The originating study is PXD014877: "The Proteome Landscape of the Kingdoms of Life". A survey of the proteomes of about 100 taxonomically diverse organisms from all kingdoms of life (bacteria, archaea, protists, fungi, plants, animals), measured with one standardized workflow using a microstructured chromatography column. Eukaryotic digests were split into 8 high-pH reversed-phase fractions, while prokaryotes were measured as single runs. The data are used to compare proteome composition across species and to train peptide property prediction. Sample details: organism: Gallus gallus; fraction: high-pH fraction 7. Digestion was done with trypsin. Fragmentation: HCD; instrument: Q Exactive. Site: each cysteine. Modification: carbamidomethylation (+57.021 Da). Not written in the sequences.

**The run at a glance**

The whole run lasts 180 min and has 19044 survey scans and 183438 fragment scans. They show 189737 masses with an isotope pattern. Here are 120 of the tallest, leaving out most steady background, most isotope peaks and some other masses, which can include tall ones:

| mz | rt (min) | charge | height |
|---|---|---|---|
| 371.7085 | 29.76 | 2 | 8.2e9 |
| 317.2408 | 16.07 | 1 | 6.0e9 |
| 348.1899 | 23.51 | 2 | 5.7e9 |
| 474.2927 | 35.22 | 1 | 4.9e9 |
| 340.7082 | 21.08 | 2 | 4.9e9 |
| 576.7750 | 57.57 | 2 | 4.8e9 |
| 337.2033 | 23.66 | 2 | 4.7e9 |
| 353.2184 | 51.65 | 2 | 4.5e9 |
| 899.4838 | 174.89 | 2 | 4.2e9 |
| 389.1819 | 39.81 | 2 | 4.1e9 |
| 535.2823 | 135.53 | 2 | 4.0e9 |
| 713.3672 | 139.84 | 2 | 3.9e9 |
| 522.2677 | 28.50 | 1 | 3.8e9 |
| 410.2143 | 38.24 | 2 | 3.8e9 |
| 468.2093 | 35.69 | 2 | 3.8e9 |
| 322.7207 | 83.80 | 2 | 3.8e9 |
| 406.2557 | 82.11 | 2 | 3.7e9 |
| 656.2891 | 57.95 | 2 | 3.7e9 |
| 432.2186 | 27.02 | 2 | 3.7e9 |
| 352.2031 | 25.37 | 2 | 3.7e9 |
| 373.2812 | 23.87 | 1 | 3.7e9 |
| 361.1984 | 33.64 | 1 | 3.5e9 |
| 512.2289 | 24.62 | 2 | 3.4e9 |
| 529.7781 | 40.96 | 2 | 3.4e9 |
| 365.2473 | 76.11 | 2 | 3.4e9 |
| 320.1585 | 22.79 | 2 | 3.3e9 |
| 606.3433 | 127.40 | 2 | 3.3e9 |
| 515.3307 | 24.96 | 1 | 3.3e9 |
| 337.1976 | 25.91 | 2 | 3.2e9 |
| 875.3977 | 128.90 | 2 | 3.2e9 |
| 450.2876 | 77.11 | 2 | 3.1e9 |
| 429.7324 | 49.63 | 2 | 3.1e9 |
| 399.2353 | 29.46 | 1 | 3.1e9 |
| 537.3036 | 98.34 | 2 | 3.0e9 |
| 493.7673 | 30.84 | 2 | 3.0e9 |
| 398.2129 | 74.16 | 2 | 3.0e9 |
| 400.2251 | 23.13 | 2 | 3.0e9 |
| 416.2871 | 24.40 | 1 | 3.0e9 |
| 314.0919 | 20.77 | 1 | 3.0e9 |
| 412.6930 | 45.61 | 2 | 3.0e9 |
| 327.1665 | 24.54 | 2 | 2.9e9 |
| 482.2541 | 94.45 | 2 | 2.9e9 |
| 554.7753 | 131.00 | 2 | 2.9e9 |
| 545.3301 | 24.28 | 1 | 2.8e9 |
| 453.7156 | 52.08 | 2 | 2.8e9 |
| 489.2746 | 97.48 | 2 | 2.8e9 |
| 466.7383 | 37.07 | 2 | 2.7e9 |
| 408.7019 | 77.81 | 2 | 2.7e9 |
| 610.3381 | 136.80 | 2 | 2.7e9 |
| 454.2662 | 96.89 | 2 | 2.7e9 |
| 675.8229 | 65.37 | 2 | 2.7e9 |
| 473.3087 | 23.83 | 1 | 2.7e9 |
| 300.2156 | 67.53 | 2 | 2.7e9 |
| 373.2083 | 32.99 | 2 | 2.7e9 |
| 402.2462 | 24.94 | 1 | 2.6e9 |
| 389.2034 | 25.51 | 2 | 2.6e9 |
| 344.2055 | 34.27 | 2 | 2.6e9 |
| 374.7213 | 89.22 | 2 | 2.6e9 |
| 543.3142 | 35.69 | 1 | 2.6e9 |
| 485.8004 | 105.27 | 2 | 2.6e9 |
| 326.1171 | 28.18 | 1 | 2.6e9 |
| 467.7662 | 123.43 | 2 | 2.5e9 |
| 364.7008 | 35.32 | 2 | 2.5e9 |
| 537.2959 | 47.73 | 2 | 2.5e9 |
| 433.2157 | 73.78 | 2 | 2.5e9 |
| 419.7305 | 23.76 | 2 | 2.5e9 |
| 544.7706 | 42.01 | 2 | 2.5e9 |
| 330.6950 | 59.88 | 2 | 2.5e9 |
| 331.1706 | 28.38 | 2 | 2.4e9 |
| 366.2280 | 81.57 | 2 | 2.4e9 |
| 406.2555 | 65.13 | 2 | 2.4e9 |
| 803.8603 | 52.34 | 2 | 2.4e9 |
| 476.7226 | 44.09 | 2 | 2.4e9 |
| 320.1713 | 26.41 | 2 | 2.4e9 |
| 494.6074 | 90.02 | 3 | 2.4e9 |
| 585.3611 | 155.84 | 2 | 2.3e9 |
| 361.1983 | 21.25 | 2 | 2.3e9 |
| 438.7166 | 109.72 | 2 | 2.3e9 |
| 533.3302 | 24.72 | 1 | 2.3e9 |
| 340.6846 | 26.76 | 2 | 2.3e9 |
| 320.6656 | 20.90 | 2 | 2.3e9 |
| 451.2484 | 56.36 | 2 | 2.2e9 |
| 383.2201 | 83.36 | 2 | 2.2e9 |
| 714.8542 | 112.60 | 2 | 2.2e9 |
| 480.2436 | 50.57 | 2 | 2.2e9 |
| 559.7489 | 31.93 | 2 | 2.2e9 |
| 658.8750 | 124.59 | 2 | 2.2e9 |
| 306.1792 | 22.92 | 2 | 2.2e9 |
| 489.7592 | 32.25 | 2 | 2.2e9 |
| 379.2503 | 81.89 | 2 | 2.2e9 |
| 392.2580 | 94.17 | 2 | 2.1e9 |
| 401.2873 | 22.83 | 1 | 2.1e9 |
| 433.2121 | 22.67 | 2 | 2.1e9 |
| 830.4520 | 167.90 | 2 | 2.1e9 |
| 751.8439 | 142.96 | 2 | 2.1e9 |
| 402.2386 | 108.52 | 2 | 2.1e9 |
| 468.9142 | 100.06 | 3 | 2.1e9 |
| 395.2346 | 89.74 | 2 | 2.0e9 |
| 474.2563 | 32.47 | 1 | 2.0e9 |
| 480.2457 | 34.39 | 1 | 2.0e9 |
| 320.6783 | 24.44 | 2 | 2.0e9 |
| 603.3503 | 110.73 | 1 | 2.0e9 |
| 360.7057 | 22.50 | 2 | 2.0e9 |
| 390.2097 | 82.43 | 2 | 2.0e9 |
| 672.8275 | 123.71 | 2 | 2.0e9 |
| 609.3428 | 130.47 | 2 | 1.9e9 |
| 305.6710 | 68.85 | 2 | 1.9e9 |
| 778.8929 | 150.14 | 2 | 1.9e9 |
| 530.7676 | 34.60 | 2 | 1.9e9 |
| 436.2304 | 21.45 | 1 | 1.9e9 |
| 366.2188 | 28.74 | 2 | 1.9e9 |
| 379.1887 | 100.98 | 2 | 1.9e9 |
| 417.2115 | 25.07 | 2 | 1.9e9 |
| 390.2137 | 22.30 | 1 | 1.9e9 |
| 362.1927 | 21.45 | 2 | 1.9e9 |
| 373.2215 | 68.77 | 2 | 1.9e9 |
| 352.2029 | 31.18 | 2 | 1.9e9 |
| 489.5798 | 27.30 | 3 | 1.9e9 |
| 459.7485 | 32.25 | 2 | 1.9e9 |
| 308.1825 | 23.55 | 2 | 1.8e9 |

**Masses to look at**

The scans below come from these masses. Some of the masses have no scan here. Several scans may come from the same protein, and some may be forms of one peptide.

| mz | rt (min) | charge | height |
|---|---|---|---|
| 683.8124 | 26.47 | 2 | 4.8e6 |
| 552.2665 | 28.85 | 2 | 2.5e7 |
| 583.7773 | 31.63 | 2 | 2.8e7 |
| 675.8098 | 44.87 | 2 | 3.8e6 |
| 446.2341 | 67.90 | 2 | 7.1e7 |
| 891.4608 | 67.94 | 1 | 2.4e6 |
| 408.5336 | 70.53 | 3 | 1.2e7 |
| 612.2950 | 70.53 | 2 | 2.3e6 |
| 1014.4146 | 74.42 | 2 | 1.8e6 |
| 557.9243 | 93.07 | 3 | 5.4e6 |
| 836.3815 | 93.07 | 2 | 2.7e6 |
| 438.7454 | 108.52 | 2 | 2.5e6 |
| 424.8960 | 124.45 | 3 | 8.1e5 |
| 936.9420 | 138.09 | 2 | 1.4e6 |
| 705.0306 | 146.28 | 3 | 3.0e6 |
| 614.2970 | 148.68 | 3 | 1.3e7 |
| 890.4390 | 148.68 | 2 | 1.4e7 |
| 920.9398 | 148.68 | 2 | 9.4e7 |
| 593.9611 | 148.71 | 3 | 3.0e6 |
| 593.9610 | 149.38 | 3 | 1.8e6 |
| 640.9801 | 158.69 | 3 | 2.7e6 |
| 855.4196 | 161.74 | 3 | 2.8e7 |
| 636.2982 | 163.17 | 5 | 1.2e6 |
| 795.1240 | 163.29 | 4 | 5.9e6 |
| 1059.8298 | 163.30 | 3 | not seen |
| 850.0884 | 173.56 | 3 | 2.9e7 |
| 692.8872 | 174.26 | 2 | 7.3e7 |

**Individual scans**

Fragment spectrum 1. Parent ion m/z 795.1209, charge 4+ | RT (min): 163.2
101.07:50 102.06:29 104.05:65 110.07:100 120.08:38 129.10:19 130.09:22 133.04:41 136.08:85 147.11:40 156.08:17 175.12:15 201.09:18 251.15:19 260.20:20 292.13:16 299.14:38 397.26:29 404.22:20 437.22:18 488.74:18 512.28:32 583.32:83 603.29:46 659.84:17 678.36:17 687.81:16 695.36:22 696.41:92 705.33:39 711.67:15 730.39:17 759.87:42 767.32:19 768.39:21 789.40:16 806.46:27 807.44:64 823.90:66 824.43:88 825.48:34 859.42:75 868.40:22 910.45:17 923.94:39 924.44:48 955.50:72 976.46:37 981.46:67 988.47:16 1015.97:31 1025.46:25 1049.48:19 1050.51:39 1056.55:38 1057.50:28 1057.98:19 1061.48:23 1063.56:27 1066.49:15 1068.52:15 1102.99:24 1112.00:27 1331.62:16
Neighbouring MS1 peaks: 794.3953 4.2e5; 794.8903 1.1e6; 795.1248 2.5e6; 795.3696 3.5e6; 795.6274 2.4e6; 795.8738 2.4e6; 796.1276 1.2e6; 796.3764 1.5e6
Assigned peaks: 147.11 is y1 +K; 260.20 is y2 +I; 397.26 is y3 +H; 512.28 is y4 +D; 583.32 is y5 +A; 696.41 is y6 +L; 955.50 is y8 +MQ; 1056.55 is y9 +T; 1331.62 is y11 +DC; 705.33 is b5; 868.40 is b6 +Y; 1068.52 is b8 +SI; 603.29 is b9²⁺ +H; 659.84 is b10²⁺ +L; 695.36 is b11²⁺ +A; 759.87 is b12²⁺ +E; 823.90 is b13²⁺ +Q; 859.42 is b14²⁺ +A; 923.94 is b15²⁺ +E; 981.46 is b16²⁺ +D; 1061.48 is b17²⁺ +C; 1112.00 is b18²⁺ +T; 129.10 is y1-H2O; 130.09 is y1-NH3; 806.46 is y7-H2O; 807.44 is y7-NH3; 404.22 is y7-NH3²⁺; 1050.51 is b8-H2O; 1102.99 is b18-H2O²⁺; 299.14 is a2; 201.09 is AE internal; 251.15 is HL internal; 292.13 is YQ internal; 101.07 is Imm-Q; 102.06 is Imm-E; 104.05 is Imm-M; 110.07 is Imm-H; 133.04 is Imm-C(cam); 136.08 is Imm-Y; 924.44 is b15²⁺ 13C
ID: YYQHLYSIHLAEQAEDCTMQLADHIK
Match probability: 99%
Next best: none

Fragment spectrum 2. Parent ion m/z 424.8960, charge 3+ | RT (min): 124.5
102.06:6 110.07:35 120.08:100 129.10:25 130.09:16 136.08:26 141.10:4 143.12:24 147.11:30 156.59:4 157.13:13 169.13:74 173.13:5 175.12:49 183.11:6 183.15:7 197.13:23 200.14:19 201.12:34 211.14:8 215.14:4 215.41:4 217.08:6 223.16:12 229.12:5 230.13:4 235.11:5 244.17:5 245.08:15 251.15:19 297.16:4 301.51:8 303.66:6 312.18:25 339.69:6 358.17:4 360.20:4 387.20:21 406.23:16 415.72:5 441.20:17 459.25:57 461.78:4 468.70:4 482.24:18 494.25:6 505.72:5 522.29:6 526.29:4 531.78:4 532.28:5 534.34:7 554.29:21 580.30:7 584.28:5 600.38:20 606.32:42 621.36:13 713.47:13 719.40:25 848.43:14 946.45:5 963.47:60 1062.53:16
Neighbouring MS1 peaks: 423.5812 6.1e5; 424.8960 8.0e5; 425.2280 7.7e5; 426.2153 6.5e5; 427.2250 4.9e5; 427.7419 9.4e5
Assigned peaks: 175.12 is y1 +R; 156.59 is y2²⁺ +H; 459.25 is y3 +F; 230.13 is y3²⁺; 606.32 is y4 +F; 303.66 is y4²⁺; 719.40 is y5 +L; 360.20 is y5²⁺; 848.43 is y6 +E; 963.47 is y7 +D; 482.24 is y7²⁺; 1062.53 is y8 +V; 531.78 is y8²⁺; 580.30 is y9²⁺ +P; 387.20 is y9³⁺; 211.14 is b2 +IP; 554.29 is b5 +VDE; 415.72 is y6-H2O²⁺; 946.45 is y7-NH3; 183.15 is a2; 526.29 is a5; 169.13 is PV-CO internal; 197.13 is PV internal; 217.08 is DE-CO internal; 245.08 is DE internal; 358.17 is DEL internal; 441.20 is PVDE internal; 102.06 is Imm-E; 110.07 is Imm-H; 120.08 is Imm-F; 532.28 is y8²⁺ 13C
ID: IPVDELFFHR
Match probability: 99%
Next best: none

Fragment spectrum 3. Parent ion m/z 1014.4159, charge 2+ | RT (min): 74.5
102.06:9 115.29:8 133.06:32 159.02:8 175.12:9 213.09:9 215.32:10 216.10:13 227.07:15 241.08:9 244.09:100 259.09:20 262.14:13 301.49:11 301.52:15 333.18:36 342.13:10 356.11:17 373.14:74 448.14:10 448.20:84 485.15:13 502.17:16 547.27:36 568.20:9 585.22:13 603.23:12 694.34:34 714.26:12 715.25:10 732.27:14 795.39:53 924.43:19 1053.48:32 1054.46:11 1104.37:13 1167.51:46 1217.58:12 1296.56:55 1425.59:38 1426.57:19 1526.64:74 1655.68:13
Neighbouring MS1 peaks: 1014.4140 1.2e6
Assigned peaks: 262.14 is y2 +DK; 333.18 is y3 +A; 448.20 is y4 +D; 547.27 is y5 +V; 694.34 is y6 +F; 795.39 is y7 +T; 924.43 is y8 +E; 1053.48 is y9 +E; 1167.51 is y10 +N; 1296.56 is y11 +E; 1425.59 is y12 +E; 1526.64 is y13 +T; 1655.68 is y14 +E; 244.09 is b2 +DQ; 373.14 is b3 +E; 502.17 is b4 +E; 603.23 is b5 +T; 732.27 is b6 +E; 227.07 is b2-NH3; 356.11 is b3-NH3; 485.15 is b4-NH3; 585.22 is b5-H2O; 714.26 is b6-H2O; 715.25 is b6-NH3; 216.10 is a2; 241.08 is EE-H2O internal; 259.09 is EE internal; 102.06 is Imm-E
ID: DQEETEENEETFVDADK
Match probability: 99%
Next best: none

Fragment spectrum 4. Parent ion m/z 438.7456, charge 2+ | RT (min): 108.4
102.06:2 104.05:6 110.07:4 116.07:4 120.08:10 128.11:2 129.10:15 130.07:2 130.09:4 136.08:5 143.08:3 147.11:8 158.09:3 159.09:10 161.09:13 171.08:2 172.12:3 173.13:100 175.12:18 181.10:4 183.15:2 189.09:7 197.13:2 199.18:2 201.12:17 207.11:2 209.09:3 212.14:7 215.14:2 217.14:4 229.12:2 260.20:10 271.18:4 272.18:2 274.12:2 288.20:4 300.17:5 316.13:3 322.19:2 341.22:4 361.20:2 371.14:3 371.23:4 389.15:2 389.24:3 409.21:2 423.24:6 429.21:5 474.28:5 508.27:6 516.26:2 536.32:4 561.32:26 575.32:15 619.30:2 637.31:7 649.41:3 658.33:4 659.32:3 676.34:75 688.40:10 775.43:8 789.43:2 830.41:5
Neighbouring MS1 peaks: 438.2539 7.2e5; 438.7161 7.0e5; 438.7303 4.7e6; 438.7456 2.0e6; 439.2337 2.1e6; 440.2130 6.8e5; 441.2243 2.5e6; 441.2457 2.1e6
Assigned peaks: 147.11 is y1 +K; 260.20 is y2 +L; 389.24 is y3 +E; 575.32 is y4 +W; 688.40 is y5 +L; 775.43 is y6 +S; 189.09 is b2 +TS; 129.10 is y1-H2O; 130.09 is y1-NH3; 371.23 is y3-H2O; 171.08 is b2-H2O; 161.09 is a2; 102.06 is Imm-E; 159.09 is Imm-W
ID: TSLWELK
Match probability: 99%
Next best: none

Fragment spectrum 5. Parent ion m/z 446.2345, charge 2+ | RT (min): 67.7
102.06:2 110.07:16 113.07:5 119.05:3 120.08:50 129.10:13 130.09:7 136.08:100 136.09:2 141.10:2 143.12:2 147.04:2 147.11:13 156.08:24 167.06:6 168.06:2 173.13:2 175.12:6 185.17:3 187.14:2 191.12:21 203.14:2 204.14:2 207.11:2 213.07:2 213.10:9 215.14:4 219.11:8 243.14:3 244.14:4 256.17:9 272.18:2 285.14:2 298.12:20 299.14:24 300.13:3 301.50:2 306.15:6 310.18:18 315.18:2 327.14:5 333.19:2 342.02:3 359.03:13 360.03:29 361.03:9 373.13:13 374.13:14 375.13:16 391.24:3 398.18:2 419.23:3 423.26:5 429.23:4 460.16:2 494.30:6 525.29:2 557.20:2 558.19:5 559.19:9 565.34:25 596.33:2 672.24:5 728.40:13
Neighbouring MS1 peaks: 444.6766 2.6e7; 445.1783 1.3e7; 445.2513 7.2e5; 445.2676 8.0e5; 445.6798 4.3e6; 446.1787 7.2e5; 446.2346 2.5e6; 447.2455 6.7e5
Assigned peaks: 147.11 is y1 +K; 310.18 is y2 +Y; 423.26 is y3 +L; 494.30 is y4 +A; 565.34 is y5 +A; 728.40 is y6 +Y; 327.14 is b2 +YY; 398.18 is b3 +A; 129.10 is y1-H2O; 130.09 is y1-NH3; 299.14 is a2; 256.17 is AAL internal; 306.15 is YAA internal; 419.23 is YAAL internal; 136.08 is Imm-Y
ID: YYAALYK
Match probability: 99%
Next best: none

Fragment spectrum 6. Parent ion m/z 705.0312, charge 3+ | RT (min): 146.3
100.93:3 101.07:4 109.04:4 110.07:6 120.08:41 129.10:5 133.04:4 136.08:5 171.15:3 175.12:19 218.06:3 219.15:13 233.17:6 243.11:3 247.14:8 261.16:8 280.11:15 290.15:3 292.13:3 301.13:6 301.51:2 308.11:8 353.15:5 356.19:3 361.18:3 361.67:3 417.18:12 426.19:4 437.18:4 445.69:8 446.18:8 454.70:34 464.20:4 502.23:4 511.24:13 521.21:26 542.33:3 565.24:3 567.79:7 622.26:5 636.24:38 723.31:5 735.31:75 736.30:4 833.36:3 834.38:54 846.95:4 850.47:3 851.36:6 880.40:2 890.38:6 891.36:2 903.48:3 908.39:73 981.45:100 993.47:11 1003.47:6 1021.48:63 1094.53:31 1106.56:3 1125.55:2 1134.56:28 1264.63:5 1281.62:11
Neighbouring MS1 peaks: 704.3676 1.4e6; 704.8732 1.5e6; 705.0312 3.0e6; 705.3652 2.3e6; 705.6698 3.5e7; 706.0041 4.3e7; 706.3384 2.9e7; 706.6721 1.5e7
Assigned peaks: 261.16 is y2 +NK; 542.33 is y5 +PLA; 1125.55 is y10; 846.95 is y15²⁺; 903.48 is y16²⁺ +L; 308.11 is b2 +CF; 129.10 is y1-H2O; 1021.48 is y9-NH3; 133.04 is a1; 280.11 is a2; 101.07 is Imm-Q; 110.07 is Imm-H; 120.08 is Imm-F
ID: CFLNQIVLSHEETPLANK
Match probability: 30%
Next best: none

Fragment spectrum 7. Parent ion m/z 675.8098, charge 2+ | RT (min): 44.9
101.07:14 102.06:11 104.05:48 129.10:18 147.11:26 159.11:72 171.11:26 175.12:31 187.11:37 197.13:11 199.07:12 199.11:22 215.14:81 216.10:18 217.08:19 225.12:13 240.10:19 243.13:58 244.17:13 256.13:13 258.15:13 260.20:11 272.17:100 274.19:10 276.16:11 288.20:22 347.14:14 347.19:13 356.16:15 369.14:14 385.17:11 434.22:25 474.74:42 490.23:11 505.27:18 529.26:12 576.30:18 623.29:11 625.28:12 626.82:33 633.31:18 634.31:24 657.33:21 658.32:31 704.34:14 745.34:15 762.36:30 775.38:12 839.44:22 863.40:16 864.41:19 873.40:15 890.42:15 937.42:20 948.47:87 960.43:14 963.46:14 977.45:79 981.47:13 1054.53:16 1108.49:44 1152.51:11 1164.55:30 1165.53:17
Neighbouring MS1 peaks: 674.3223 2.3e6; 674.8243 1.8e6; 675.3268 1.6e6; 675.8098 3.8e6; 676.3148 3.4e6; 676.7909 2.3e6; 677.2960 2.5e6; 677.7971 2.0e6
Assigned peaks: 147.11 is y1 +K; 276.16 is y2 +E; 347.19 is y3 +A; 434.22 is y4 +S; 505.27 is y5 +A; 634.31 is y6 +E; 762.36 is y7 +Q; 890.42 is y8 +Q; 977.45 is y9 +S; 1108.49 is y10 +M; 243.13 is b2 +EL; 129.10 is y1-H2O; 258.15 is y2-H2O; 745.34 is y7-NH3; 873.40 is y8-NH3; 960.43 is y9-NH3; 225.12 is b2-H2O; 356.16 is b3-H2O; 102.06 is a1; 215.14 is a2; 347.14 is MSQ internal; 101.07 is Imm-Q; 104.05 is Imm-M
ID: ELMSQQEASAEK
Match probability: 90%
Next best: none

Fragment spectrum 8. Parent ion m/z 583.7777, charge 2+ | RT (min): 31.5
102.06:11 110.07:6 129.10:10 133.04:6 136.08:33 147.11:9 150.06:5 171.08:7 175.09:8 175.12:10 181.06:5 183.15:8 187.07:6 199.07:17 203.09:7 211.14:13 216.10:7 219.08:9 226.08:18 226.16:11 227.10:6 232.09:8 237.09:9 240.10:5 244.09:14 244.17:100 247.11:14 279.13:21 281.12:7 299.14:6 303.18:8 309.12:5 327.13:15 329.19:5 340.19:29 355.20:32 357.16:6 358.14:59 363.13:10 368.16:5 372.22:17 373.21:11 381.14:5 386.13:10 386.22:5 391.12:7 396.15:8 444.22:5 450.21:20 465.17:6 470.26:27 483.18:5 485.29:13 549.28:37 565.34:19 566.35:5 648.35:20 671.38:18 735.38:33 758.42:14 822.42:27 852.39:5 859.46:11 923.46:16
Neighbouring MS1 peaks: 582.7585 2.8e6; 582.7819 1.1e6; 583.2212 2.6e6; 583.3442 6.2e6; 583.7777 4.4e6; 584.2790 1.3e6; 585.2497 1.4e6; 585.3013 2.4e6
Assigned peaks: 175.12 is y1 +R; 303.18 is y2 +Q; 450.21 is y3 +M(ox); 549.28 is y4 +V; 648.35 is y5 +V; 735.38 is y6 +S; 822.42 is y7 +S; 923.46 is y8 +T; 244.09 is b2 +EN; 386.22 is y3-CH4SO; 485.29 is y4-CH4SO; 671.38 is y6-CH4SO; 758.42 is y7-CH4SO; 859.46 is y8-CH4SO; 226.08 is b2-H2O; 327.13 is b3-H2O; 102.06 is a1; 216.10 is a2; 373.21 is SSVV internal
ID: ENTSSVVM(ox)QR
Match probability: 99%
Next best: none

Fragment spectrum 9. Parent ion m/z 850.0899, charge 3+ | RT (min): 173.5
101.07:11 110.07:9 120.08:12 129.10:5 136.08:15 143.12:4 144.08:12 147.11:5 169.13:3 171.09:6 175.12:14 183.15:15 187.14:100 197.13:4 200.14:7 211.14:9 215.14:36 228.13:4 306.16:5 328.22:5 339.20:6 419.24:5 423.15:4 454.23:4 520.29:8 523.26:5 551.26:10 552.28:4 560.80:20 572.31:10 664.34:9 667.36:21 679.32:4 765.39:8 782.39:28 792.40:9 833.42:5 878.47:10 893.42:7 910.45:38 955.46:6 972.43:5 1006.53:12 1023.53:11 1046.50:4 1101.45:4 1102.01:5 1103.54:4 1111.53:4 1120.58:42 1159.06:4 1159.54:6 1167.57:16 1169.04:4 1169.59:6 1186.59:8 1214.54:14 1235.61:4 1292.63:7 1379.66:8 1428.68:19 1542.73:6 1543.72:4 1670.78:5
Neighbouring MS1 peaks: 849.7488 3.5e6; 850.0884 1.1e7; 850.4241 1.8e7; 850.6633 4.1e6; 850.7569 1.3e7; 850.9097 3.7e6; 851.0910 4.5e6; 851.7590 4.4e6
Assigned peaks: 175.12 is y1 +R; 306.16 is y2 +M; 419.24 is y3 +L; 520.29 is y4 +T; 667.36 is y5 +F; 782.39 is y6 +D; 910.45 is y7 +Q; 1023.53 is y8 +L; 1120.58 is y9 +P; 560.80 is y9²⁺; 1235.61 is y10 +D; 1292.63 is y11 +G; 1379.66 is y12 +S; 1542.73 is y13 +Y; 1670.78 is y14 +Q; 1046.50 is y18²⁺; 1167.57 is y20²⁺ +LE; 215.14 is b2 +TI; 328.22 is b3 +L; 765.39 is b7; 878.47 is b8 +I; 1006.53 is b9 +Q; 1169.59 is b10 +Y; 1428.68 is b13 +SGD; 893.42 is y7-NH3; 552.28 is y9-NH3²⁺; 1102.01 is y19-H2O²⁺; 197.13 is b2-H2O; 187.14 is a2; 183.15 is PL-CO internal; 211.14 is PL internal; 339.20 is PLQ internal; 423.15 is YSGD internal; 454.23 is DPLQ internal; 101.07 is Imm-Q; 110.07 is Imm-H; 120.08 is Imm-F; 136.08 is Imm-Y
ID: TILEGNHIQYSGDPLQDFTLMR
Match probability: 99%
Next best: none

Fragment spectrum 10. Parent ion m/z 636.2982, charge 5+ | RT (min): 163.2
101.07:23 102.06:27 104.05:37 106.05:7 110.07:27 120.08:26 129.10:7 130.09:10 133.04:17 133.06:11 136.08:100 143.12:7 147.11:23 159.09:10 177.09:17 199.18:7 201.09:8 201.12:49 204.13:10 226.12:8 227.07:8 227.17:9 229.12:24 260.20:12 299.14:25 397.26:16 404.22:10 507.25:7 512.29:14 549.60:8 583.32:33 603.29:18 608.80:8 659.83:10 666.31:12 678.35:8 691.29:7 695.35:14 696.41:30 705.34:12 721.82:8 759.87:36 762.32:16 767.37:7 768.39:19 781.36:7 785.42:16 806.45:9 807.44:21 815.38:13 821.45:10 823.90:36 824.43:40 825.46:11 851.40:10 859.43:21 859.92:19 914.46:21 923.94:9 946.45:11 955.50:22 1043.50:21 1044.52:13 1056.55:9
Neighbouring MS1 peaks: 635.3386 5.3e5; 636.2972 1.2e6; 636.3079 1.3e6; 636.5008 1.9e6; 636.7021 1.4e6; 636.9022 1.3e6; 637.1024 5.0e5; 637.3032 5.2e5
The same neutral mass as scan 1, in a different charge state and at about the same time. The peaks in common include that scan's y1, y2, y3, y4, y5, y6, y8 and y9.
Assigned peaks: 147.11 is y1 +K; 260.20 is y2 +I; 397.26 is y3 +H; 512.29 is y4 +D; 583.32 is y5 +A; 696.41 is y6 +L; 955.50 is y8 +MQ; 1056.55 is y9 +T; 608.80 is y10²⁺ +C; 666.31 is y11²⁺ +D; 705.34 is b5; 603.29 is b9²⁺; 659.83 is b10²⁺ +L; 695.35 is b11²⁺ +A; 759.87 is b12²⁺ +E; 823.90 is b13²⁺ +Q; 549.60 is b13³⁺; 859.43 is b14²⁺ +A; 923.94 is b15²⁺ +E; 129.10 is y1-H2O; 130.09 is y1-NH3; 806.45 is y7-H2O; 807.44 is y7-NH3; 404.22 is y7-NH3²⁺; 721.82 is y12-H2O²⁺; 299.14 is a2; 201.09 is AE internal; 201.12 is SI internal; 101.07 is Imm-Q; 102.06 is Imm-E; 104.05 is Imm-M; 110.07 is Imm-H; 133.04 is Imm-C(cam); 136.08 is Imm-Y
ID: YYQHLYSIHLAEQAEDCTMQLADHIK
Match probability: 99%
Next best: none

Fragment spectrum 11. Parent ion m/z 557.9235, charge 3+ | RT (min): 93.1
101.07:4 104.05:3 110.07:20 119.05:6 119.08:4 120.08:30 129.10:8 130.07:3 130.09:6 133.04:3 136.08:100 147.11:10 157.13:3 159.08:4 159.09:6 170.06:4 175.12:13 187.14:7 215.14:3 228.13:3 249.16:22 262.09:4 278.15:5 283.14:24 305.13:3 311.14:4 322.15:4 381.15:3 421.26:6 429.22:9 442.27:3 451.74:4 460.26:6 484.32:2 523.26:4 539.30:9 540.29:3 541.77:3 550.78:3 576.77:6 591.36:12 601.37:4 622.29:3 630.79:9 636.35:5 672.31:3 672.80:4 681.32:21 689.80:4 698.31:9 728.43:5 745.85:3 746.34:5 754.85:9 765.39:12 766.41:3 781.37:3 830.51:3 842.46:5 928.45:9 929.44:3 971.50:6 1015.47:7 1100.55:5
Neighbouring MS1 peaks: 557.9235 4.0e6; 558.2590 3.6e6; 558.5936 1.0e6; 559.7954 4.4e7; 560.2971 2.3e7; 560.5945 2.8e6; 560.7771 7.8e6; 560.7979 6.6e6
Assigned peaks: 175.12 is y1 +R; 421.26 is y3 +FV; 591.36 is y5 +GI; 842.46 is y7 +NH; 971.50 is y8 +E; 1100.55 is y9 +E; 550.78 is y9²⁺; 630.79 is y10²⁺ +C; 681.32 is y11²⁺ +T; 754.85 is y12²⁺ +F; 311.14 is b2 +YF; 541.77 is y9-H2O²⁺; 622.29 is y10-NH3²⁺; 672.31 is y11-H2O²⁺; 672.80 is y11-NH3²⁺; 745.85 is y12-H2O²⁺; 746.34 is y12-NH3²⁺; 283.14 is a2; 262.09 is TC internal; 381.15 is ENH internal; 110.07 is Imm-H; 120.08 is Imm-F; 133.04 is Imm-C(cam); 136.08 is Imm-Y
ID: YFTCEENHGIFVR
Match probability: 99%
Next best: none

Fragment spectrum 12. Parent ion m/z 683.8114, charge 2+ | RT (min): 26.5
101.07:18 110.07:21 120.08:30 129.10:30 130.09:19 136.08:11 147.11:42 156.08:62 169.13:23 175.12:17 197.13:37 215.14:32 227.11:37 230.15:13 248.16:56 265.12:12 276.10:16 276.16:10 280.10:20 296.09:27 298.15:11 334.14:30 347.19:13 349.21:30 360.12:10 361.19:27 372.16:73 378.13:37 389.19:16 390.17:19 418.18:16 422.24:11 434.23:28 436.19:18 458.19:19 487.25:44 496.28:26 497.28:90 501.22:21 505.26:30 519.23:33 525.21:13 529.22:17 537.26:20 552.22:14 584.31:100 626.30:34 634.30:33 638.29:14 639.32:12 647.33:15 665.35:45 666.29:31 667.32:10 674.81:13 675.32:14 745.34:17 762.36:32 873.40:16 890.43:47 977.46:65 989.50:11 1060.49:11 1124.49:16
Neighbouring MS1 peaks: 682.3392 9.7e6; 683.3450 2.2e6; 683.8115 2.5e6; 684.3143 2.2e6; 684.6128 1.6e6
Against scan 7, this peptide measures about 16.00 Da heavier. The peaks in common include scan 7's y2, y3, y4, y5, y6, y7, y8 and y9. Shifted by that mass: scan 7's y10 to 1124.49.
Assigned peaks: 147.11 is y1 +K; 276.16 is y2 +E; 347.19 is y3 +A; 434.23 is y4 +S; 505.26 is y5 +A; 634.30 is y6 +E; 762.36 is y7 +Q; 890.43 is y8 +Q; 977.46 is y9 +S; 1124.49 is y10 +M(ox); 390.17 is b3 +ELM(ox); 129.10 is y1-H2O; 130.09 is y1-NH3; 487.25 is y5-H2O; 745.34 is y7-NH3; 873.40 is y8-NH3; 1060.49 is y10-CH4SO; 372.16 is b3-H2O; 215.14 is a2; 674.81 is p-H2O²⁺; 101.07 is Imm-Q; 675.32 is p-H2O²⁺ 13C
ID: ELM(ox)SQQEASAEK
Match probability: 99%
Next best: none

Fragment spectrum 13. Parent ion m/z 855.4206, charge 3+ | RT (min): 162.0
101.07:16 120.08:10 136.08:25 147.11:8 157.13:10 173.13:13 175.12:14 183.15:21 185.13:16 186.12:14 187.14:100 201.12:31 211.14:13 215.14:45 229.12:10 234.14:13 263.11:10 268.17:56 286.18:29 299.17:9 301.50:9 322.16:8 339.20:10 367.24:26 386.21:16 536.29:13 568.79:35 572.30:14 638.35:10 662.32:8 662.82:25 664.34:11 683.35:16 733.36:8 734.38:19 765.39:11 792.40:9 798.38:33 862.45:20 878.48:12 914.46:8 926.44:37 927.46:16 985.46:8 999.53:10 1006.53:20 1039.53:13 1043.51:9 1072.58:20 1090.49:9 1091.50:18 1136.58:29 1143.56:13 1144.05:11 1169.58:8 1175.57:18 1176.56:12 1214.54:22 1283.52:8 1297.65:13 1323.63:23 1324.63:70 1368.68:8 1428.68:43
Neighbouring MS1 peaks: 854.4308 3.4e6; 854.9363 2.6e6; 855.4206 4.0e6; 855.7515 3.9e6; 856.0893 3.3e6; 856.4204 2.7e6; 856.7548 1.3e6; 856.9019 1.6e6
Relative to scan 9, the neutral mass is about 15.99 Da heavier. Recurring here: scan 9's b2, b7, b8, b9, b13 and y1. Shifted by that mass: scan 9's y2 to 322.16, y4 to 536.29, y5 to 683.35, y6 to 798.38, y7 to 926.44.
Assigned peaks: 175.12 is y1 +R; 322.16 is y2 +M(ox); 536.29 is y4 +TL; 683.35 is y5 +F; 798.38 is y6 +D; 926.44 is y7 +Q; 1039.53 is y8 +L; 1136.58 is y9 +P; 568.79 is y9²⁺; 1175.57 is y20²⁺; 215.14 is b2 +TI; 765.39 is b7; 878.48 is b8 +I; 1006.53 is b9 +Q; 1428.68 is b13; 734.38 is y6-CH4SO; 862.45 is y7-CH4SO; 1072.58 is y9-CH4SO; 1143.56 is y20-CH4SO²⁺; 187.14 is a2; 183.15 is PL-CO internal; 211.14 is PL internal; 101.07 is Imm-Q; 120.08 is Imm-F; 136.08 is Imm-Y
ID: TILEGNHIQYSGDPLQDFTLM(ox)R
Match probability: 99%
Next best: none

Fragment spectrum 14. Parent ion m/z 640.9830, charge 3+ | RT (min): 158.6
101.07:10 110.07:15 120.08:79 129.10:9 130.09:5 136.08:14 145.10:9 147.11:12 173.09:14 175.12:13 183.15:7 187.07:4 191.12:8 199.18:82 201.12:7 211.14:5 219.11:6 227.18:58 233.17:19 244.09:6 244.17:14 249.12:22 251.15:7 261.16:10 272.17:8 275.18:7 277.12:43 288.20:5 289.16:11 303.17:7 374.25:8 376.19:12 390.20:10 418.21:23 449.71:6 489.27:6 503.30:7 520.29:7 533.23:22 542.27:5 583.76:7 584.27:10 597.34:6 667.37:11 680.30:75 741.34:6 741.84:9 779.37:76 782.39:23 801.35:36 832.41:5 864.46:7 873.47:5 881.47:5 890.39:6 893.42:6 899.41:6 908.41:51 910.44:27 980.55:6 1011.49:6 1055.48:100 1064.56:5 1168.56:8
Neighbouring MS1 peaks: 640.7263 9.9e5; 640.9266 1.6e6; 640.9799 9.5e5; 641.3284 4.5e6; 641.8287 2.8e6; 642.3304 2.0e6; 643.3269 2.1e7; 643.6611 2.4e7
Compared with scan 9, this peptide measures about 627.32 Da lighter. The peaks in common include that scan's y1, y4, y5, y6 and y7. Moved by the same mass: scan 9's b8 to 251.15 (b2 here), b10 to 542.27 (b4 here), b13 to 801.35 (b7 here).
Assigned peaks: 175.12 is y1 +R; 520.29 is y4 +TLM; 667.37 is y5 +F; 782.39 is y6 +D; 910.44 is y7 +Q; 251.15 is b2 +HI; 542.27 is b4 +QY; 801.35 is b7 +SGD; 449.71 is b8²⁺ +P; 1011.49 is b9 +L; 893.42 is y7-NH3; 101.07 is Imm-Q; 110.07 is Imm-H; 120.08 is Imm-F; 136.08 is Imm-Y
ID: HIQYSGDPLQDFTLMR
Match probability: 99%
Next best: none

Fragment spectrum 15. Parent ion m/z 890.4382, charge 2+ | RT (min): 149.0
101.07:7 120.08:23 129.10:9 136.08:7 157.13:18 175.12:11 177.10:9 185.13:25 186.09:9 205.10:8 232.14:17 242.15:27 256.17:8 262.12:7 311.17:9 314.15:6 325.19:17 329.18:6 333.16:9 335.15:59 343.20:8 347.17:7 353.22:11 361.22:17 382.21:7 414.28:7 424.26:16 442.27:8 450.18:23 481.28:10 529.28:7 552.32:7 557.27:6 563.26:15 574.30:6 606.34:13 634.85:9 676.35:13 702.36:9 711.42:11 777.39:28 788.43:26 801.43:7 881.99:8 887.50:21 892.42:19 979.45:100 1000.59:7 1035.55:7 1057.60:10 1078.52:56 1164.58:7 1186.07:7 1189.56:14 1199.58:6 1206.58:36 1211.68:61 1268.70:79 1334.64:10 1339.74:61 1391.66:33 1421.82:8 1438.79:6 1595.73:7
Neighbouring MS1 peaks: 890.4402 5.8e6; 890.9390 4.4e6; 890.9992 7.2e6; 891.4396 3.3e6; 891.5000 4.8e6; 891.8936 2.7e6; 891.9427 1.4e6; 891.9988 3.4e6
Assigned peaks: 175.12 is y1 +R; 335.15 is y2 +C; 450.18 is y3 +D; 563.26 is y4 +L; 676.35 is y5 +L; 777.39 is y6 +T; 892.42 is y7 +D; 979.45 is y8 +S; 1078.52 is y9 +V; 1206.58 is y10 +Q; 1334.64 is y11 +Q; 1391.66 is y12 +G; 185.13 is b2 +AL; 242.15 is b3 +G; 574.30 is b6 +FGQ; 702.36 is b7 +Q; 801.43 is b8 +V; 1189.56 is y10-NH3; 557.27 is b6-NH3; 157.13 is a2; 177.10 is GF-CO internal; 186.09 is GQ internal; 205.10 is GF internal; 262.12 is GFG internal; 314.15 is GQQ internal; 333.16 is FGQ internal; 101.07 is Imm-Q; 120.08 is Imm-F
ID: ALGFGQQVSDTLLDCR
Match probability: 99%
Next best: none

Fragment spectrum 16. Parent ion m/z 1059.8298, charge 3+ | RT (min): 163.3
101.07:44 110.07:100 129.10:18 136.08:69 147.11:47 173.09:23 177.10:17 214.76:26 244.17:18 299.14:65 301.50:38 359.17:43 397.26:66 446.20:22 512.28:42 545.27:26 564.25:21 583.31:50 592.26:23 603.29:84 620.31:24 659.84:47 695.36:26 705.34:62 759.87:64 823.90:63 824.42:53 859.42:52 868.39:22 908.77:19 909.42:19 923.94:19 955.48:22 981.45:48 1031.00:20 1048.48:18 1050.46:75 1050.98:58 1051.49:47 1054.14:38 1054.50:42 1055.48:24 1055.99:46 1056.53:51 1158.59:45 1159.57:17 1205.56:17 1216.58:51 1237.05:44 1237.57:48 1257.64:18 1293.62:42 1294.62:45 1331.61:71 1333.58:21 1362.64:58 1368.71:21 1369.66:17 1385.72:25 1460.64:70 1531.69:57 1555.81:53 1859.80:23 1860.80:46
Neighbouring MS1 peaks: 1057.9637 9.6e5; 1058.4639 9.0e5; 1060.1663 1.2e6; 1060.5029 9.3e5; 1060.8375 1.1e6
Same neutral mass as scan 10, in a different charge state and at about the same time. Recurring here: scan 10's b13²⁺, b14²⁺, b15²⁺, y1, y3, y4, y5 and y8.
Assigned peaks: 147.11 is y1 +K; 397.26 is y3 +HI; 512.28 is y4 +D; 583.31 is y5 +A; 955.48 is y8 +MQL; 1216.58 is y10 +CT; 1331.61 is y11 +D; 1460.64 is y12 +E; 1531.69 is y13 +A; 1859.80 is y16 +AEQ; 1055.48 is y18²⁺ +HL; 1237.05 is y21²⁺ +YSI; 1293.62 is y22²⁺ +L; 592.26 is b4; 705.34 is b5 +L; 868.39 is b6 +Y; 1205.56 is b9 +SIH; 603.29 is b9²⁺; 659.84 is b10²⁺ +L; 695.36 is b11²⁺ +A; 759.87 is b12²⁺ +E; 823.90 is b13²⁺ +Q; 859.42 is b14²⁺ +A; 923.94 is b15²⁺ +E; 981.45 is b16²⁺ +D; 1333.58 is b22²⁺; 129.10 is y1-H2O; 1051.49 is b8-NH3; 299.14 is a2; 564.25 is a4; 1054.14 is p-NH3³⁺; 101.07 is Imm-Q; 110.07 is Imm-H; 136.08 is Imm-Y; 1055.99 is y18²⁺ 13C; 1860.80 is y16 13C
ID: YYQHLYSIHLAEQAEDCTMQLADHIK
Match probability: 99%
Next best: none

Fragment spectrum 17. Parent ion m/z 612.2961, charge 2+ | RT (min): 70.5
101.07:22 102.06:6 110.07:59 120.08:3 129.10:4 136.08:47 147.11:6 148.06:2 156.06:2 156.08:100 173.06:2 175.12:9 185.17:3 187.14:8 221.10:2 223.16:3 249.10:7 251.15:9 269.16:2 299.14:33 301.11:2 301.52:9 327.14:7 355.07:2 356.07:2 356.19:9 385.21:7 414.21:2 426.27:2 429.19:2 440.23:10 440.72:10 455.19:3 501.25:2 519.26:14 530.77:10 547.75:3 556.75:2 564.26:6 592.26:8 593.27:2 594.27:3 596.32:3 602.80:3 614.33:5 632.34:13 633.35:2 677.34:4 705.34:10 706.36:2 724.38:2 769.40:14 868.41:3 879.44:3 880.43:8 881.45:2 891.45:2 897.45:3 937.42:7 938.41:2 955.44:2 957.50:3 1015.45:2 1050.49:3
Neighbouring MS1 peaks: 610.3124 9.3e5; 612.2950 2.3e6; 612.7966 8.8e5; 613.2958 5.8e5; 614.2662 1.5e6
Relative to scan 16, the neutral mass is about 1953.89 Da lighter. Recurring here: scan 16's b4, b5 and b6.
Assigned peaks: 156.08 is y1 +H; 269.16 is y2 +I; 356.19 is y3 +S; 519.26 is y4 +Y; 632.34 is y5 +L; 769.40 is y6 +H; 385.21 is y6²⁺; 897.45 is y7 +Q; 530.77 is y8²⁺ +Y; 327.14 is b2 +YY; 455.19 is b3 +Q; 592.26 is b4 +H; 705.34 is b5 +L; 868.41 is b6 +Y; 955.44 is b7 +S; 251.15 is y2-H2O; 501.25 is y4-H2O; 614.33 is y5-H2O; 879.44 is y7-H2O; 880.43 is y7-NH3; 440.23 is y7-H2O²⁺; 440.72 is y7-NH3²⁺; 937.42 is b7-H2O; 938.41 is b7-NH3; 299.14 is a2; 564.26 is a4; 677.34 is a5; 414.21 is HLY internal; 429.19 is YQH internal; 101.07 is Imm-Q; 110.07 is Imm-H; 136.08 is Imm-Y
ID: YYQHLYSIH
Match probability: 99%
Next best: none

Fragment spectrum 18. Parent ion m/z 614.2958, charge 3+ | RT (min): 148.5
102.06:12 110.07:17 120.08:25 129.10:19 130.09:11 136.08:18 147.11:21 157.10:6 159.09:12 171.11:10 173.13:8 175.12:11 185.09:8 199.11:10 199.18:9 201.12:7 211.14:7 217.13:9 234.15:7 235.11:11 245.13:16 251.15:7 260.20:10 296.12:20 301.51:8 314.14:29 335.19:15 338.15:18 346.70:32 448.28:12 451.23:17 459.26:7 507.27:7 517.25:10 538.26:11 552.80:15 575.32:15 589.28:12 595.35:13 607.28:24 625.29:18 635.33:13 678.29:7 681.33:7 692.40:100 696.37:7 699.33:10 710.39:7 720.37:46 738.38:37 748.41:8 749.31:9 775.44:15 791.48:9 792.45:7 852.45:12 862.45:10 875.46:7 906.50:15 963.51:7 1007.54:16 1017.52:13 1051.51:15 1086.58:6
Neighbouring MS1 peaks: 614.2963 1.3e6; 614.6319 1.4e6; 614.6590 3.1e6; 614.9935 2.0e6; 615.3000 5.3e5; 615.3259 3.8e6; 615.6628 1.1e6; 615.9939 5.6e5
Compared with scan 4, the neutral mass is about 964.39 Da heavier. Recurring here: scan 4's y1, y2, y4 and y6.
Assigned peaks: 147.11 is y1 +K; 260.20 is y2 +L; 575.32 is y4 +WE; 775.44 is y6 +SL; 963.51 is y8 +ST; 185.09 is b2 +SP; 678.29 is b6; 129.10 is y1-H2O; 130.09 is y1-NH3; 157.10 is a2; 102.06 is Imm-E; 136.08 is Imm-Y; 159.09 is Imm-W
ID: SPLYCGAESTSLWELK
Match probability: 90%
Next best: none

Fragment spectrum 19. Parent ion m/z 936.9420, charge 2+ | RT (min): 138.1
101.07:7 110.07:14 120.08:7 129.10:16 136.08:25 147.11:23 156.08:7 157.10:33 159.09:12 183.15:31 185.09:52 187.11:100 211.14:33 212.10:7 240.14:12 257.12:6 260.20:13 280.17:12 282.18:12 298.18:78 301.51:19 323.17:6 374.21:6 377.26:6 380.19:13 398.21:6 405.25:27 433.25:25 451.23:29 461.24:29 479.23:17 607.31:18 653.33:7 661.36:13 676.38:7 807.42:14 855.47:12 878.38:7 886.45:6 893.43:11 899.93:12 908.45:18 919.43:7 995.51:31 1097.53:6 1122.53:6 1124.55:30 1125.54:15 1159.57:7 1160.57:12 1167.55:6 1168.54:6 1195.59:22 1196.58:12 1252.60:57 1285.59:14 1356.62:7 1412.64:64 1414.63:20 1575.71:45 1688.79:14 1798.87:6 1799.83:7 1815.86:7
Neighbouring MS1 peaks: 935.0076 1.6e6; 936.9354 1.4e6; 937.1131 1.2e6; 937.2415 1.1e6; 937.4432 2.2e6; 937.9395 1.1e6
Against scan 18, this peptide measures about 32.00 Da heavier. Shared peaks include that scan's b2, y1 and y2. Shifted by that mass: that scan's y4 to 607.31, y6 to 807.42, y8 to 995.51.
Assigned peaks: 147.11 is y1 +K; 260.20 is y2 +L; 607.31 is y4 +W(diox)E; 807.42 is y6 +SL; 995.51 is y8 +ST; 1124.55 is y9 +E; 1195.59 is y10 +A; 1252.60 is y11 +G; 1412.64 is y12 +C; 1575.71 is y13 +Y; 1688.79 is y14 +L; 893.43 is y15²⁺ +P; 185.09 is b2 +SP; 298.18 is b3 +L; 461.24 is b4 +Y; 878.38 is b8; 129.10 is y1-H2O; 280.17 is b3-H2O; 157.10 is a2; 433.25 is a4; 183.15 is PL-CO internal; 211.14 is PL internal; 374.21 is PLY internal; 136.08 is Imm-Y; 159.09 is Imm-W
ID: SPLYCGAESTSLW(diox)ELK
Match probability: 90%
Next best: none

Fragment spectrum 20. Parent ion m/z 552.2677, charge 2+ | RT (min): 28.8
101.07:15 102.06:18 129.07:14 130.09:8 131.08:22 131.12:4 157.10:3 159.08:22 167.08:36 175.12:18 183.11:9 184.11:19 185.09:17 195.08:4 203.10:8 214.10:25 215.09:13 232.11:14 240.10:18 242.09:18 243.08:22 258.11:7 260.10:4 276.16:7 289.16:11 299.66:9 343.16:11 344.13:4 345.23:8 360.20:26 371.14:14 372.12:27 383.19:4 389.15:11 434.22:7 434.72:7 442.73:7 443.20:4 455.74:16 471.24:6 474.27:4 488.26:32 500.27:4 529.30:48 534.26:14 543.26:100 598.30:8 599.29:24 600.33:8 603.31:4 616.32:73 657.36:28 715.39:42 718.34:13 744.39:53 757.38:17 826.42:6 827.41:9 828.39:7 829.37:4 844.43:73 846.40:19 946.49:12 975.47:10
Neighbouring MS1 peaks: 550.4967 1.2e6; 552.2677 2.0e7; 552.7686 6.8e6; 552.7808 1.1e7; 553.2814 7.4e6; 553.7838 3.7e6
Assigned peaks: 175.12 is y1 +R; 289.16 is y2 +N; 360.20 is y3 +A; 488.26 is y4 +Q; 616.32 is y5 +Q; 715.39 is y6 +V; 844.43 is y7 +E; 975.47 is y8 +M; 260.10 is b2 +QM; 389.15 is b3 +E; 471.24 is y4-NH3; 599.29 is y5-NH3; 826.42 is y7-H2O; 827.41 is y7-NH3; 242.09 is b2-H2O; 243.08 is b2-NH3; 371.14 is b3-H2O; 372.12 is b3-NH3; 101.07 is a1; 232.11 is a2; 543.26 is p-H2O²⁺; 102.06 is Imm-E
ID: QMEVQQANR
Match probability: 99%
Next best: none

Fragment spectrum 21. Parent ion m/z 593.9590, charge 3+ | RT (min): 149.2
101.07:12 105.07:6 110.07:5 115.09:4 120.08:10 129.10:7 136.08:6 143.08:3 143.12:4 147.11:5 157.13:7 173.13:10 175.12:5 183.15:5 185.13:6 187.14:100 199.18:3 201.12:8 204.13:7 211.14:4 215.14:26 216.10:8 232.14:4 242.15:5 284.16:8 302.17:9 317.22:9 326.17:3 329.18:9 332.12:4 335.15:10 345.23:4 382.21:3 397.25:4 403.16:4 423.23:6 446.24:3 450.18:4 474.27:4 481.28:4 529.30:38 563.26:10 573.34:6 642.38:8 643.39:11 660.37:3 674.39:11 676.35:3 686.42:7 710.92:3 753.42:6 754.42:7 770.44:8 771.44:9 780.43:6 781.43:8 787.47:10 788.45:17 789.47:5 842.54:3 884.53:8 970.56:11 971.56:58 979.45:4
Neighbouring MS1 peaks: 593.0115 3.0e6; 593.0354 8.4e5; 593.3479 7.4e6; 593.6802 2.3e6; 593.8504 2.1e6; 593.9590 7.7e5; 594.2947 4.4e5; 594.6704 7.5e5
The same neutral mass as scan 15, in a different charge state and at about the same time. The peaks in common include that scan's b2, b3, y1, y2, y3, y4, y5 and y8.
Assigned peaks: 175.12 is y1 +R; 335.15 is y2 +C; 450.18 is y3 +D; 563.26 is y4 +L; 676.35 is y5 +L; 979.45 is y8 +SDT; 185.13 is b2 +AL; 242.15 is b3 +G; 446.24 is b5 +FG; 157.13 is a2; 101.07 is Imm-Q; 120.08 is Imm-F
ID: ALGFGQQVSDTLLDCR
Match probability: 90%
Next best: none

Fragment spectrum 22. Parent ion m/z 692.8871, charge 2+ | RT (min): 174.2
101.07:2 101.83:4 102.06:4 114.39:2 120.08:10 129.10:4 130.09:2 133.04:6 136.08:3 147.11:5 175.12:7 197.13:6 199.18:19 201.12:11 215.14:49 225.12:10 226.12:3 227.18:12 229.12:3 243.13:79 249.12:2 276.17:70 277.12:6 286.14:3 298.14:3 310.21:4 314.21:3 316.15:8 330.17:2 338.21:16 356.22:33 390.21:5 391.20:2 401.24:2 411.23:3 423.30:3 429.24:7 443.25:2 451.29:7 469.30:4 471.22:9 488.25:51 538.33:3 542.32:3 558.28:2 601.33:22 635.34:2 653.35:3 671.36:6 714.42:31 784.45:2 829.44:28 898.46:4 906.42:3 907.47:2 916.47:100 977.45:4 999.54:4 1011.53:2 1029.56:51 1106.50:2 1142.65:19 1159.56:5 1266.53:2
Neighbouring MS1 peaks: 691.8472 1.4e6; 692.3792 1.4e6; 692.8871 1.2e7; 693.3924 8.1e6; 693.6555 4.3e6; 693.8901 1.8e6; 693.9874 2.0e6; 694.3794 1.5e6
Assigned peaks: 175.12 is y1 +R; 276.17 is y2 +T; 391.20 is y3 +D; 488.25 is y4 +P; 601.33 is y5 +L; 714.42 is y6 +L; 829.44 is y7 +D; 916.47 is y8 +S; 1029.56 is y9 +L; 1142.65 is y10 +L; 243.13 is b2 +EL; 356.22 is b3 +L; 469.30 is b4 +L; 671.36 is b6 +SD; 784.45 is b7 +L; 471.22 is y4-NH3; 898.46 is y8-H2O; 225.12 is b2-H2O; 338.21 is b3-H2O; 451.29 is b4-H2O; 538.33 is b5-H2O; 653.35 is b6-H2O; 102.06 is a1; 215.14 is a2; 199.18 is LL-CO internal; 201.12 is LS internal; 227.18 is LL internal; 298.14 is LSD-H2O internal; 314.21 is LLS internal; 316.15 is LSD internal; 429.24 is LLSD internal
ID: ELLLSDLLPDTR
Match probability: 99%
Next best: none
Probably mixed in: DLGVTDVLCEACDQLGWK/3 at m/z 693.66, with 147.11 is y1; 229.12 is b2; 286.14 is b3; 906.42 is y7; 977.45 is y8; 1106.50 is y9; 1266.53 is y10

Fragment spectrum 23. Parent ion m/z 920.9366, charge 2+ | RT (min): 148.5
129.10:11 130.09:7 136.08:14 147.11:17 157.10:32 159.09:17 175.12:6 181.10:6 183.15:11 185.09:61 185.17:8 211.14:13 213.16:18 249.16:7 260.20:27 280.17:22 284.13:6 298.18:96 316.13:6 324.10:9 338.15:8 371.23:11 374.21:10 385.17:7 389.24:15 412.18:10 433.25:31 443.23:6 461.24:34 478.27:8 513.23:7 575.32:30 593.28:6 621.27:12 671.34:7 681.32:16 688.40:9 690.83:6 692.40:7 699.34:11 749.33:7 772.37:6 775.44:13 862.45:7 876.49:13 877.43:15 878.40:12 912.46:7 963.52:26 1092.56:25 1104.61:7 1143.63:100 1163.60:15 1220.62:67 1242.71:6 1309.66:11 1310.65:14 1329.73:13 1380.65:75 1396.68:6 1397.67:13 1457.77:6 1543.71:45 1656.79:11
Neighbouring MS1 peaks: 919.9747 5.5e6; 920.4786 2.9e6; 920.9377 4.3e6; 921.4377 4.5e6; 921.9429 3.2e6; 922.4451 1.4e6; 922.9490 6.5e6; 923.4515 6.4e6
The same neutral mass as scan 18, at another charge and at about the same time. The peaks in common include scan 18's b2, y1, y2, y4, y6 and y8.
Assigned peaks: 147.11 is y1 +K; 260.20 is y2 +L; 389.24 is y3 +E; 575.32 is y4 +W; 688.40 is y5 +L; 775.44 is y6 +S; 876.49 is y7 +T; 963.52 is y8 +S; 1092.56 is y9 +E; 1163.60 is y10 +A; 1220.62 is y11 +G; 1380.65 is y12 +C; 690.83 is y12²⁺; 1543.71 is y13 +Y; 772.37 is y13²⁺; 1656.79 is y14 +L; 877.43 is y15²⁺ +P; 185.09 is b2 +SP; 298.18 is b3 +L; 461.24 is b4 +Y; 621.27 is b5 +C; 749.33 is b7 +GA; 129.10 is y1-H2O; 130.09 is y1-NH3; 371.23 is y3-H2O; 280.17 is b3-H2O; 443.23 is b4-H2O; 157.10 is a2; 433.25 is a4; 593.28 is a5; 183.15 is PL-CO internal; 211.14 is PL internal; 316.13 is WE internal; 324.10 is YC internal; 374.21 is PLY internal; 136.08 is Imm-Y; 159.09 is Imm-W
ID: SPLYCGAESTSLWELK
Match probability: 90%
Next best: none
Probably mixed in: TPGEQSVPALNLQNAFR/2 at m/z 921.48, with 175.12 is y1; 385.17 is b4; 513.23 is b5; 699.34 is b7; 862.45 is y7; 1143.63 is y10; 1329.73 is y12

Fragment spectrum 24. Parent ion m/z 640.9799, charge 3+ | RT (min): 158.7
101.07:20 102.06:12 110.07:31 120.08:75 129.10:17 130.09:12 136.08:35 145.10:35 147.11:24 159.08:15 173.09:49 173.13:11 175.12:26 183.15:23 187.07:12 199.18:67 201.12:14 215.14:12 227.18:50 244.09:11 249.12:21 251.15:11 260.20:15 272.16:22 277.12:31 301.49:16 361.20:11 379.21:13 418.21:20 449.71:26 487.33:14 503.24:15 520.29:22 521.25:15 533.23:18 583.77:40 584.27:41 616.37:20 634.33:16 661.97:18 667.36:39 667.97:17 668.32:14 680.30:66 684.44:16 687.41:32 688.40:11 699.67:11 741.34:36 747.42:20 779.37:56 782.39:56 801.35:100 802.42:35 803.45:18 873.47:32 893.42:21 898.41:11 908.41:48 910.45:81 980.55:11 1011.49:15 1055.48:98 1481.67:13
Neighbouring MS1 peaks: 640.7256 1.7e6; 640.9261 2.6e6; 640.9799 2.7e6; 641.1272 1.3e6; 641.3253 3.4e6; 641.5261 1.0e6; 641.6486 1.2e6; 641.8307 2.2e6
Same precursor as scan 14 and at about the same time. Shared peaks include that scan's b7, b8²⁺, b9, y1, y4, y5, y6 and y7.
Assigned peaks: 175.12 is y1 +R; 520.29 is y4 +TLM; 667.36 is y5 +F; 782.39 is y6 +D; 910.45 is y7 +Q; 251.15 is b2 +HI; 379.21 is b3 +Q; 801.35 is b7; 898.41 is b8 +P; 449.71 is b8²⁺; 1011.49 is b9 +L; 893.42 is y7-NH3; 361.20 is b3-H2O; 668.32 is b6-H2O; 101.07 is Imm-Q; 110.07 is Imm-H; 120.08 is Imm-F; 136.08 is Imm-Y
ID: HIQYSGDPLQDFTLMR
Match probability: 99%
Next best: none

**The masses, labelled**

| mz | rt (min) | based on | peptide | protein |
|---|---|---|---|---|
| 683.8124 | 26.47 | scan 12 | ELM(ox)SQQEASAEK | DCTN1 |
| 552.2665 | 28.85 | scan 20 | QMEVQQANR | DCTN1 |
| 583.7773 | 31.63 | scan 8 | ENTSSVVM(ox)QR | CCAAT/enhancer-binding protein zeta (Q5ZIQ7) |
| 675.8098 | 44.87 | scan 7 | ELMSQQEASAEK | DCTN1 |
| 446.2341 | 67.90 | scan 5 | YYAALYK | CCAAT/enhancer-binding protein zeta (Q5ZIQ7) |
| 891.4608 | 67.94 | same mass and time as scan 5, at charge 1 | YYAALYK | CCAAT/enhancer-binding protein zeta (Q5ZIQ7) |
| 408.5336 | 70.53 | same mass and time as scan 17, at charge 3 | YYQHLYSIH | DCTN1 |
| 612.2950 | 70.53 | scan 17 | YYQHLYSIH | DCTN1 |
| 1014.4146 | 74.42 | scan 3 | DQEETEENEETFVDADK | CCAAT/enhancer-binding protein zeta (Q5ZIQ7) |
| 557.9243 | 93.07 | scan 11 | YFTCEENHGIFVR | DCTN1 |
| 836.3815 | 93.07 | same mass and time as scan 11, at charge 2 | YFTCEENHGIFVR | DCTN1 |
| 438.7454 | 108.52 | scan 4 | TSLWELK | CCAAT/enhancer-binding protein zeta (Q5ZIQ7) |
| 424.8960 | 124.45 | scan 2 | IPVDELFFHR | CCAAT/enhancer-binding protein zeta (Q5ZIQ7) |
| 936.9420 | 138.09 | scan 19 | SPLYCGAESTSLW(diox)ELK | CCAAT/enhancer-binding protein zeta (Q5ZIQ7) |
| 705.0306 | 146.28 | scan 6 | CFLNQIVLSHEETPLANK (only a guess) | CCAAT/enhancer-binding protein zeta (Q5ZIQ7), if the peptide is right |
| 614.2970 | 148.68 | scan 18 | SPLYCGAESTSLWELK | CCAAT/enhancer-binding protein zeta (Q5ZIQ7) |
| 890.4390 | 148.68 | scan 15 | ALGFGQQVSDTLLDCR | DCTN1 |
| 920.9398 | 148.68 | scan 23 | SPLYCGAESTSLWELK | CCAAT/enhancer-binding protein zeta (Q5ZIQ7) |
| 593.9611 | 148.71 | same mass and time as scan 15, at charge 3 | ALGFGQQVSDTLLDCR | DCTN1 |
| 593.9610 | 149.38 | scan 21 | ALGFGQQVSDTLLDCR | DCTN1 |
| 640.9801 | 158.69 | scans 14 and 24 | HIQYSGDPLQDFTLMR | CCAAT/enhancer-binding protein zeta (Q5ZIQ7) |
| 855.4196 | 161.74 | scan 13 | TILEGNHIQYSGDPLQDFTLM(ox)R | CCAAT/enhancer-binding protein zeta (Q5ZIQ7) |
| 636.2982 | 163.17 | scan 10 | YYQHLYSIHLAEQAEDCTMQLADHIK | DCTN1 |
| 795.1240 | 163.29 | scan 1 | YYQHLYSIHLAEQAEDCTMQLADHIK | DCTN1 |
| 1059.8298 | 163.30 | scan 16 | YYQHLYSIHLAEQAEDCTMQLADHIK | DCTN1 |
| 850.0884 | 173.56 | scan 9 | TILEGNHIQYSGDPLQDFTLMR | CCAAT/enhancer-binding protein zeta (Q5ZIQ7) |
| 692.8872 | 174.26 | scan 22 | ELLLSDLLPDTR | CCAAT/enhancer-binding protein zeta (Q5ZIQ7) |

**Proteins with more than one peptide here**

- Scans 1, 7, 10, 11, 12, 15, 16, 17, 20 and 21: 6 peptides of Dynactin subunit 1 (DCTN1, P35458). These scans cover residues 79-91, 526-537, 568-576, 719-744 and 809-824 of its 1224 residues.
- Scans 2, 3, 4, 5, 8, 9, 13, 14, 18, 19, 22, 23 and 24: 9 peptides of CCAAT/enhancer-binding protein zeta (RCJMB04_24e3, Q5ZIQ7). These scans cover residues 311-322, 564-570, 657-673, 718-733, 749-770, 787-796 and 823-832 of its 1076 residues. Scan 6 may belong here too.